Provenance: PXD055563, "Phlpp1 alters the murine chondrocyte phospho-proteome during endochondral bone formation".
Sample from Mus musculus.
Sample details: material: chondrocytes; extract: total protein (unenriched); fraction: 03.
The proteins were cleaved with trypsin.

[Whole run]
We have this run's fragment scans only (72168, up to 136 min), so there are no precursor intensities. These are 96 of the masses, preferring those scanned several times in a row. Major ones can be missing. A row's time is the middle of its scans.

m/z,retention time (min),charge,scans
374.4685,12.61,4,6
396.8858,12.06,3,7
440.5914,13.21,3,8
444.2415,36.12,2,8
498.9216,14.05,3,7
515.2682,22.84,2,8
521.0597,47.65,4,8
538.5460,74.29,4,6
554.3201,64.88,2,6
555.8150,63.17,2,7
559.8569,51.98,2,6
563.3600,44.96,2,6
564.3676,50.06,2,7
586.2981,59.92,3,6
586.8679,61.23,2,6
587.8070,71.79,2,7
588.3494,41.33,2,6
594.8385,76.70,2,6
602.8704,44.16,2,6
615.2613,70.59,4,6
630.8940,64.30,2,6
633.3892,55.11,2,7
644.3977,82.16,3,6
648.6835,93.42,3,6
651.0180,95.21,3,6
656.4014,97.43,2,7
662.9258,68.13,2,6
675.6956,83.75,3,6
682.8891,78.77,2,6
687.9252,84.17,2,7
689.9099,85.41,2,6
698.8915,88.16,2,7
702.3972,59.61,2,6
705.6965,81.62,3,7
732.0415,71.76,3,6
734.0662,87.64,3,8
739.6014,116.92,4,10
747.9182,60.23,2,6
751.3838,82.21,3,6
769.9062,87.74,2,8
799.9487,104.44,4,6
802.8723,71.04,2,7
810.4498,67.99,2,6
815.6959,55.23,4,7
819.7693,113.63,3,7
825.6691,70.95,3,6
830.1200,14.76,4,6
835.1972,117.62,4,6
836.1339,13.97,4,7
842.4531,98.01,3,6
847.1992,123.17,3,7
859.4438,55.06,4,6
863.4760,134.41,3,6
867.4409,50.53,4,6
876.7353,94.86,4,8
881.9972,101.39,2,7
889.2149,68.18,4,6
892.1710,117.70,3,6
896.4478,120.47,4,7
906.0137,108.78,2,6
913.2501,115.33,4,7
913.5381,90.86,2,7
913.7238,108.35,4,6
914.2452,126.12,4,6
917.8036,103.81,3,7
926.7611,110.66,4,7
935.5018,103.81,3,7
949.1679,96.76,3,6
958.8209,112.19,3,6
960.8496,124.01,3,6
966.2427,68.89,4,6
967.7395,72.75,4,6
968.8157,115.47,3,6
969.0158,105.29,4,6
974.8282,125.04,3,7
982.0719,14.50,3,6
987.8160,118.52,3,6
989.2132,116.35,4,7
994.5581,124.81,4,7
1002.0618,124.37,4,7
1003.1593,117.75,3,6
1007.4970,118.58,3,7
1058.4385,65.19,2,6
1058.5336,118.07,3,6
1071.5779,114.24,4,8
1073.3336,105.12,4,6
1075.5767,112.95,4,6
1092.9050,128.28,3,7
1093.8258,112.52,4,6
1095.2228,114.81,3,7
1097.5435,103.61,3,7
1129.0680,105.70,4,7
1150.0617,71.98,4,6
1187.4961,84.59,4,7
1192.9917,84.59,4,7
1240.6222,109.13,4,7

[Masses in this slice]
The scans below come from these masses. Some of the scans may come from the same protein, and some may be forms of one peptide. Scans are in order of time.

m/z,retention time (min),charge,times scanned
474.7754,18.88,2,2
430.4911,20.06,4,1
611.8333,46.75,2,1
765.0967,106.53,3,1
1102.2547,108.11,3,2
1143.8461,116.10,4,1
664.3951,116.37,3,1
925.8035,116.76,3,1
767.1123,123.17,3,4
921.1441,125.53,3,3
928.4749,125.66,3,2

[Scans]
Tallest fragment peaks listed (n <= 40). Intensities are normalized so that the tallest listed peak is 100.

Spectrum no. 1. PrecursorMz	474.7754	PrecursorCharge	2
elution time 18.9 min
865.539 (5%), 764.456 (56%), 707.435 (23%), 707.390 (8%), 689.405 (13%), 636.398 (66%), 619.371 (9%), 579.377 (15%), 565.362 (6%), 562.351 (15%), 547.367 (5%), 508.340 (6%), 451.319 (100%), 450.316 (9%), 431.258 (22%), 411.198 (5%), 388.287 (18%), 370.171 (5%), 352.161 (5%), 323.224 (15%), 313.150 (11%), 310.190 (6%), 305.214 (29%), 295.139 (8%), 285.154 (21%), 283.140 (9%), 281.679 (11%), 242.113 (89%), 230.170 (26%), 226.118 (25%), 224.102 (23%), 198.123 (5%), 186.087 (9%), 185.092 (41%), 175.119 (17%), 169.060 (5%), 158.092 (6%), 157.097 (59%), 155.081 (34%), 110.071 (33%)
Proposed peptides:
#1 SPGAGQK(tmtpro) - 99%
Annotated peaks: y1 at 451.319, y2 at 579.377, y3 at 636.398, y4 at 707.435, y5 at 764.456, y6(2+) at 431.258, b2 at 185.092, b3 at 242.113, b4 at 313.150, b5 at 370.171, y2-NH3 at 562.351, y3-NH3 at 619.371, b3-H2O at 224.102, b4-H2O at 295.139, b5-H2O at 352.161, a2 at 157.097, a4 at 285.154, internal PG at 155.081, internal GQ-CO at 158.092, internal GQ at 186.087, internal PGA at 226.118, internal PGAG at 283.140, internal PGAGQ at 411.198, whole tag at 305.214

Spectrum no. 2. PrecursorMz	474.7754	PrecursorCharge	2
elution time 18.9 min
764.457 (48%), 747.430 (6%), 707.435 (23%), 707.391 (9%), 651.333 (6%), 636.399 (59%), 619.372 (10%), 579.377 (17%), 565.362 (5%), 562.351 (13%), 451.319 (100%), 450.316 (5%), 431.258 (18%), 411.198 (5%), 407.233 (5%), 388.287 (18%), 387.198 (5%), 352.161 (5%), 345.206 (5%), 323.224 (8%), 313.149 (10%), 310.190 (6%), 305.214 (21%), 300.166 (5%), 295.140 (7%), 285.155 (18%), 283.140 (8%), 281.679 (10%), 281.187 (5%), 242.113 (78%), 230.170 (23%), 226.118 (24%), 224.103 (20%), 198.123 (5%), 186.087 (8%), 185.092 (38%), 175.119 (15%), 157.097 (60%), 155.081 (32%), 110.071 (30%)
The same precursor as scan 1 and at about the same time. The peaks in common include scan 1's b3, b4, y1, y2, y3, y4, y5 and y6(2+).
Proposed peptides:
#1 SPGAGQK(tmtpro) - 99%
Annotated peaks: y1 at 451.319, y2 at 579.377, y3 at 636.399, y4 at 707.435, y5 at 764.457, y6(2+) at 431.258, b2 at 185.092, b3 at 242.113, b4 at 313.149, y2-NH3 at 562.351, y3-NH3 at 619.372, y5-NH3 at 747.430, b3-H2O at 224.103, b4-H2O at 295.140, b5-H2O at 352.161, a2 at 157.097, a4 at 285.155, internal PG at 155.081, internal GQ at 186.087, internal PGA at 226.118, internal PGAG at 283.140, internal PGAGQ at 411.198, whole tag at 305.214

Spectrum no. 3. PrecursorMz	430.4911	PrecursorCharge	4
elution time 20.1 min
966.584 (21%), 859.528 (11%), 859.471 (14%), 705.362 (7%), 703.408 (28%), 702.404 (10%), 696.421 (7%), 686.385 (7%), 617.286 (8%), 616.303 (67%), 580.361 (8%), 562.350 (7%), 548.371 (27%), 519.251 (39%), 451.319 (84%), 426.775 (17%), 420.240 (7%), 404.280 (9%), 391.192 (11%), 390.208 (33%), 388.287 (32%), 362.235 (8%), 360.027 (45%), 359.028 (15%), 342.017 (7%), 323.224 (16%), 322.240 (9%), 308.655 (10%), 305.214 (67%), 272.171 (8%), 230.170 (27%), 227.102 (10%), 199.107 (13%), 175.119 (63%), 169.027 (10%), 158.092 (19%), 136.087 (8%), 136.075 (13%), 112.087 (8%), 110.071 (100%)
Proposed peptides:
#1 (tmtpro)-K(tmtpro)N(deam)NHPESQR - 90%
#2 (tmtpro)-K(tmtpro)NN(deam)HPESQR - 10%
These differ only in where the modification sits.
Annotated peaks for the first candidate: y1 at 175.119, y3 at 390.208, y4 at 519.251, y5 at 616.303, y5(2+) at 308.655, b2(2+) at 426.775, b3 at 966.584, y1-NH3 at 158.092, internal PE-CO at 199.107, internal PE at 227.102, imm(H) at 110.071, imm(R-NH3) at 112.087, whole tag at 305.214

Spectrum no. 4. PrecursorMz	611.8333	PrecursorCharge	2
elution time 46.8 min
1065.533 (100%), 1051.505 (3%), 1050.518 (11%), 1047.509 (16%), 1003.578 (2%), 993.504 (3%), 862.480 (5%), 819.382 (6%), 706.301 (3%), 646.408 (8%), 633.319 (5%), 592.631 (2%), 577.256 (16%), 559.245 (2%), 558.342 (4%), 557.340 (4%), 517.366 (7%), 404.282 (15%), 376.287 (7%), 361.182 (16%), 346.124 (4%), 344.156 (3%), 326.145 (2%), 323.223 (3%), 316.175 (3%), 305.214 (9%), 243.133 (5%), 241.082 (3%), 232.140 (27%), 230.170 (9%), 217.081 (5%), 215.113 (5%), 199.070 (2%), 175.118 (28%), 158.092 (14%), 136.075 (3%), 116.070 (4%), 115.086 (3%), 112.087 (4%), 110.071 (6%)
Proposed peptides:
#1 (tmtpro)-VLESEEGR - 99%
Annotated peaks: y1 at 175.118, y2 at 232.140, y3 at 361.182, y5 at 577.256, y6 at 706.301, y7 at 819.382, b1 at 404.282, b2 at 517.366, b3 at 646.408, b5 at 862.480, y1-NH3 at 158.092, y2-NH3 at 215.113, y3-NH3 at 344.156, y5-H2O at 559.245, a1 at 376.287, internal ES-H2O at 199.070, internal ES at 217.081, internal LE at 243.133, internal ESE at 346.124, imm(R-NH3) at 112.087, whole tag at 305.214

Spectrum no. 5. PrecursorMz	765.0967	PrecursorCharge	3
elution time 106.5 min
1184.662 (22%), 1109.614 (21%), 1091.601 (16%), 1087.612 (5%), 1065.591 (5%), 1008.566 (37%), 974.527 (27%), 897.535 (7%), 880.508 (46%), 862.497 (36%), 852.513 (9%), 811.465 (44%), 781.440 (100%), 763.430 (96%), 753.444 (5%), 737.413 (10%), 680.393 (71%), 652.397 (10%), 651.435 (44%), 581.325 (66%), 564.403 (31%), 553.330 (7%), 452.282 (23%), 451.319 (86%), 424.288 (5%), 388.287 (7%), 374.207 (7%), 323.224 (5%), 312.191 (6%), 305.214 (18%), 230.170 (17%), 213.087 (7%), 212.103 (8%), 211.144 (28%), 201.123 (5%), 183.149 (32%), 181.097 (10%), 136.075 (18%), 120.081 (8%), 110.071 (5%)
Proposed peptides:
#1 (tmtpro)-FEVTVQTPLYC(cam)SLK(tmtpro) - 99%
Annotated peaks: y1 at 451.319, y2 at 564.403, y3 at 651.435, y4 at 811.465, y5 at 974.527, y6 at 1087.612, y7 at 1184.662, b1 at 452.282, b2 at 581.325, b3 at 680.393, b4 at 781.440, b5 at 880.508, b6 at 1008.566, b7 at 1109.614, b4-H2O at 763.430, b5-H2O at 862.497, b7-H2O at 1091.601, a1 at 424.288, a2 at 553.330, a3 at 652.397, a4 at 753.444, a5 at 852.513, internal PL-CO at 183.149, internal VT at 201.123, internal PL at 211.144, internal TPL at 312.191, internal PLY at 374.207, imm(F) at 120.081, imm(Y) at 136.075, whole tag at 305.214

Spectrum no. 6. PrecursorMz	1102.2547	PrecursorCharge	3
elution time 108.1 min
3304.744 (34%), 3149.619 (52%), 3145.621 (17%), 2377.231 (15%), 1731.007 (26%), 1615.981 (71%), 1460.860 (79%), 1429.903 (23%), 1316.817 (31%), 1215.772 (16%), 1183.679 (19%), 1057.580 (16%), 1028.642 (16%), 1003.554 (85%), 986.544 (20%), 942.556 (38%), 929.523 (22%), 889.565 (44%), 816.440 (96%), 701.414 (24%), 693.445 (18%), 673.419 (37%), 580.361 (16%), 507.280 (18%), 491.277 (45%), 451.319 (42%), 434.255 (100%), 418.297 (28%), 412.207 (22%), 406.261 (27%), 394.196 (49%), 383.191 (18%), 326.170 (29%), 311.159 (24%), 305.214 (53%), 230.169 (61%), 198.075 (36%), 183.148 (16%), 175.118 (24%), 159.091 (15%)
Proposed peptides:
#1 (tmtpro)-EGPIDLGAC(cam)NQDDWITAVRPVIEK(tmtpro) - 99%
Annotated peaks: y1 at 451.319, y2 at 580.361, y3 at 693.445, y5 at 889.565, y8 at 1215.772, y9 at 1316.817, y10 at 1429.903, y11 at 1615.981, y12 at 1731.007, b1 at 434.255, b2 at 491.277, b4 at 701.414, b5 at 816.440, b6 at 929.523, b7 at 986.544, b8 at 1057.580, y6-NH3 at 1028.642, a1 at 406.261, a4 at 673.419, parent at 3304.744, internal PID at 326.170, internal GPID at 383.191, imm(W) at 159.091, whole tag at 305.214

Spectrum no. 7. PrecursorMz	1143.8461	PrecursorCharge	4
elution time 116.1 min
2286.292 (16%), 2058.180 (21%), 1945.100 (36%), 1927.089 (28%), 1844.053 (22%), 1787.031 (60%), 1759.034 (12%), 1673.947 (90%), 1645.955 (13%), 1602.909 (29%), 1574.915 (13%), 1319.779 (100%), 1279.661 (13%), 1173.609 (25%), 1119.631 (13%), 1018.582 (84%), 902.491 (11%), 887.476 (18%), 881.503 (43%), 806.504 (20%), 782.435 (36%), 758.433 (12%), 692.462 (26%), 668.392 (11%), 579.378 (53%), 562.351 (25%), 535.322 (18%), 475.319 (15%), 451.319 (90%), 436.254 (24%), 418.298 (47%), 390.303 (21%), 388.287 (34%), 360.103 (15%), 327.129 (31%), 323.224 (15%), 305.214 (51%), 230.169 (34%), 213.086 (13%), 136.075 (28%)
Proposed peptides:
#1 (tmtpro)-LGPGEEK(tmtpro)PWAIGTLLDTN(deam)GLYDEDVC(cam)TPDNLQK(tmtpro) - 90%
Annotated peaks: y1 at 451.319, y2 at 579.378, y3 at 692.462, y4 at 806.504, y6 at 1018.582, y7 at 1119.631, y8 at 1279.661, b1 at 418.298, b2 at 475.319, b5 at 758.433, b6 at 887.476, b7 at 1319.779, b9 at 1602.909, b10 at 1673.947, b11 at 1787.031, b12 at 1844.053, b13 at 1945.100, b14 at 2058.180, b16 at 2286.292, y2-NH3 at 562.351, b13-H2O at 1927.089, a1 at 390.303, a9 at 1574.915, a10 at 1645.955, a11 at 1759.034, internal PD at 213.086, internal PDN at 327.129, internal DED at 360.103, imm(Y) at 136.075, whole tag at 305.214

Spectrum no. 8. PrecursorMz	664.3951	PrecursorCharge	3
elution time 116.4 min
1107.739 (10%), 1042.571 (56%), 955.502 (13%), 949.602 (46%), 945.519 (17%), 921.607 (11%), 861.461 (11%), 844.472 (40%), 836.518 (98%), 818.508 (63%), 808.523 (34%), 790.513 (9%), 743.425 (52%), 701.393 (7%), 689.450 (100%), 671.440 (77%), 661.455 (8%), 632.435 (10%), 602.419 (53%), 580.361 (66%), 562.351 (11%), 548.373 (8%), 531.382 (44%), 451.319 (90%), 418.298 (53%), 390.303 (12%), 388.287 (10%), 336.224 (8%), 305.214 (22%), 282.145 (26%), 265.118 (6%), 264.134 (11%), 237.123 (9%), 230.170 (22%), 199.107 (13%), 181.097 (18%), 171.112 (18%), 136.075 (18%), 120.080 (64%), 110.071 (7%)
Proposed peptides:
#1 (tmtpro)-LLASFIPTTYEK(tmtpro) - 99%
Annotated peaks: y1 at 451.319, y2 at 580.361, y3 at 743.425, y4 at 844.472, y5 at 945.519, y6 at 1042.571, b1 at 418.298, b2 at 531.382, b3 at 602.419, b4 at 689.450, b5 at 836.518, b6 at 949.602, y2-H2O at 562.351, b4-H2O at 671.440, b5-H2O at 818.508, a1 at 390.303, a4 at 661.455, a5 at 808.523, a6 at 921.607, internal PT-CO at 171.112, internal PT-H2O at 181.097, internal PT at 199.107, internal TY-CO at 237.123, internal TY at 265.118, imm(F) at 120.080, imm(Y) at 136.075, whole tag at 305.214

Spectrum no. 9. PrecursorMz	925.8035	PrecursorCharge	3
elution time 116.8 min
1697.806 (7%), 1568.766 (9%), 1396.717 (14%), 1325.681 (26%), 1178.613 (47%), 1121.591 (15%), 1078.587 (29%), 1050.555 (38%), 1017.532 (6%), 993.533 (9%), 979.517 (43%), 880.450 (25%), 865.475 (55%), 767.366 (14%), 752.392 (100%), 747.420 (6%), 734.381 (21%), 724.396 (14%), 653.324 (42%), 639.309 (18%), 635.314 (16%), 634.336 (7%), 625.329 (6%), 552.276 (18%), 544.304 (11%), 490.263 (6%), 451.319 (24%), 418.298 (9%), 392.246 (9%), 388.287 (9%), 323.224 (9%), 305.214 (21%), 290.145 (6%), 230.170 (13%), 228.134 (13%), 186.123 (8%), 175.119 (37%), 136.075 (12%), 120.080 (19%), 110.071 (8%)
Proposed peptides:
#1 (tmtpro)-SC(cam)TVLNVEGDAFGAGLLQSYVDR - 99%
Annotated peaks: y1 at 175.119, y2 at 290.145, y5 at 639.309, y6 at 767.366, y7 at 880.450, y8 at 993.533, y9 at 1050.555, y10 at 1121.591, y11 at 1178.613, y12 at 1325.681, y13 at 1396.717, y15 at 1568.766, y16 at 1697.806, b1 at 392.246, b2 at 552.276, b3 at 653.324, b4 at 752.392, b5 at 865.475, b6 at 979.517, b7 at 1078.587, b3-H2O at 635.314, b4-H2O at 734.381, a3 at 625.329, a4 at 724.396, internal LN at 228.134, imm(F) at 120.080, imm(Y) at 136.075, whole tag at 305.214

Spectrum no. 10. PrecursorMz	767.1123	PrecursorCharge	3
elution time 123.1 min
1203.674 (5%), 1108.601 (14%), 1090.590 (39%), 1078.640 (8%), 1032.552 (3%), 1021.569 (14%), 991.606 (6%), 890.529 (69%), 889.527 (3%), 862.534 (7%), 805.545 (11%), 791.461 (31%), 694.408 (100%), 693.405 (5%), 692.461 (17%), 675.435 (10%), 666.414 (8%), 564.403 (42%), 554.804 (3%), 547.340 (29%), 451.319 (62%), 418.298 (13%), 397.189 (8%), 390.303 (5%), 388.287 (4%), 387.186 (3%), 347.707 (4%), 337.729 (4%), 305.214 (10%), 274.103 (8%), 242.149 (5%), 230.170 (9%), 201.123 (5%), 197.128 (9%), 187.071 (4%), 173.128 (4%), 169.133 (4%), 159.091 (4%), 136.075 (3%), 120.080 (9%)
Proposed peptides:
#1 (tmtpro)-IEFPVMSISGELQLK(tmtpro) - 99%
Annotated peaks: y1 at 451.319, y2 at 564.403, y3 at 692.461, y4 at 805.545, y6 at 991.606, y7 at 1078.640, b1 at 418.298, b2 at 547.340, b3 at 694.408, b4 at 791.461, b5 at 890.529, b6 at 1021.569, b7 at 1108.601, y3-NH3 at 675.435, b7-H2O at 1090.590, b8-H2O at 1203.674, a1 at 390.303, a3 at 666.414, a5 at 862.534, internal PV-CO at 169.133, internal SI-CO at 173.128, internal GE at 187.071, internal PV at 197.128, internal SI at 201.123, internal LQ at 242.149, internal SGE at 274.103, internal ISGE at 387.186, imm(F) at 120.080, whole tag at 305.214

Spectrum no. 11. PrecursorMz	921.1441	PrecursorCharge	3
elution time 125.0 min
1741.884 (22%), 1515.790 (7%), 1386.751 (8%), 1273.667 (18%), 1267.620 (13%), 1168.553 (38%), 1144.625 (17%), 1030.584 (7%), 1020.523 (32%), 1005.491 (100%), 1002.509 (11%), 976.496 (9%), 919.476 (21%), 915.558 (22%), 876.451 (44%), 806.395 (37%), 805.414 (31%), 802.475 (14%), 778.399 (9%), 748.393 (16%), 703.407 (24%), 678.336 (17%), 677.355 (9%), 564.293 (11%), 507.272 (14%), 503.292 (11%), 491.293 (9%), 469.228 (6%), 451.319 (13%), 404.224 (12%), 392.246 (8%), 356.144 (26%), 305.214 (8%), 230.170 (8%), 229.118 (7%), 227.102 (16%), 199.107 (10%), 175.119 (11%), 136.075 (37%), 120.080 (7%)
Proposed peptides:
#1 (tmtpro)-SDGNQLTPEEIENDLVTVVTQR - 99%
Annotated peaks: y1 at 175.119, y3 at 404.224, y4 at 503.292, y6 at 703.407, y7 at 802.475, y8 at 915.558, y9 at 1030.584, y10 at 1144.625, y11 at 1273.667, y12 at 1386.751, y13 at 1515.790, y15 at 1741.884, b1 at 392.246, b2 at 507.272, b3 at 564.293, b4 at 678.336, b5 at 806.395, b6 at 919.476, b7 at 1020.523, b7-H2O at 1002.509, a5 at 778.399, internal TP at 199.107, internal PE at 227.102, internal DL at 229.118, internal PEE at 356.144, internal PEEI at 469.228, whole tag at 305.214

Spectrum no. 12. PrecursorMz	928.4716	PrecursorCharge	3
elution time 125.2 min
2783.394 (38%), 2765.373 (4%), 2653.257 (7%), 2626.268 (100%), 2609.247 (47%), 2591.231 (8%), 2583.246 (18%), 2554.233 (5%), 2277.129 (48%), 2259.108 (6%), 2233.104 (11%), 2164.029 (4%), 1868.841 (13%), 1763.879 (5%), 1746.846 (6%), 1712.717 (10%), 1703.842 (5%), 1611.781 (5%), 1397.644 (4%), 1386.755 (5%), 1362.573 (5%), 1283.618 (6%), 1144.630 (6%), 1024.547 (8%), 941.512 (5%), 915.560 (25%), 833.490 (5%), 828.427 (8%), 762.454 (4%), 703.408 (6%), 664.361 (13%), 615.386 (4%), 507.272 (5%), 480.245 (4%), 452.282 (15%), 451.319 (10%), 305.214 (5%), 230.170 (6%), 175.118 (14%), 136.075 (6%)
Proposed peptides:
#1 (tmtpro)-SDGNQLTPEEIENDLVTVVTQR plus a sodium ion in place of a proton (+21.982 Da), site not determined - 40%
Annotated peaks: y1 at 175.118, y6 at 703.408, y8 at 915.560, y10 at 1144.630, y12 at 1386.755, y15 at 1763.879, y20 at 2277.129, b2 at 507.272, b10 at 1397.644, b14 at 1868.841, y15-NH3 at 1746.846, y20-H2O at 2259.108, b17-H2O at 2164.029, parent at 2783.394, whole tag at 305.214

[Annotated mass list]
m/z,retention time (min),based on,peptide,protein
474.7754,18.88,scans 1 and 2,SPGAGQK(tmtpro),Smpd3 (or a close relative)
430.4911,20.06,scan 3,(tmtpro)-K(tmtpro)N(deam)NHPESQR (site uncertain),Cd109
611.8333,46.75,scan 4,(tmtpro)-VLESEEGR,Smpd3
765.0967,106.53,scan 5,(tmtpro)-FEVTVQTPLYC(cam)SLK(tmtpro),Cd109
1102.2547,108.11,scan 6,(tmtpro)-EGPIDLGAC(cam)NQDDWITAVRPVIEK(tmtpro),Uchl5
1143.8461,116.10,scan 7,(tmtpro)-LGPGEEK(tmtpro)PWAIGTLLDTN(deam)GLYDEDVC(cam)TPDNLQK(tmtpro),Smpd3
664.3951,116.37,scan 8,(tmtpro)-LLASFIPTTYEK(tmtpro),Smpd3
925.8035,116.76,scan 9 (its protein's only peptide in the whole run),(tmtpro)-SC(cam)TVLNVEGDAFGAGLLQSYVDR,Slc1a5 (rests on one peptide)
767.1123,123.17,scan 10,(tmtpro)-IEFPVMSISGELQLK(tmtpro),Cd109
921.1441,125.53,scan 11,(tmtpro)-SDGNQLTPEEIENDLVTVVTQR,Cd109
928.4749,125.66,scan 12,(tmtpro)-SDGNQLTPEEIENDLVTVVTQR with a sodium ion in place of a proton (+21.982 Da) (unlocalised) (only a guess),"Cd109, if the peptide is right"

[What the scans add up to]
- Scans 1, 2, 4, 7 and 8: 4 peptides of Sphingomyelin phosphodiesterase 3 (Smpd3, Q9JJY3). These scans cover residues 34-45, 536-576 and 587-593 of its 655 residues. 1 of the peptides could also come from a close relative.
- Scans 3, 5, 10 and 11: 4 peptides of CD109 antigen (Cd109, Q8R422). These scans cover residues 228-241, 380-410 and 432-446 of its 1442 residues. Scan 12 may belong here too.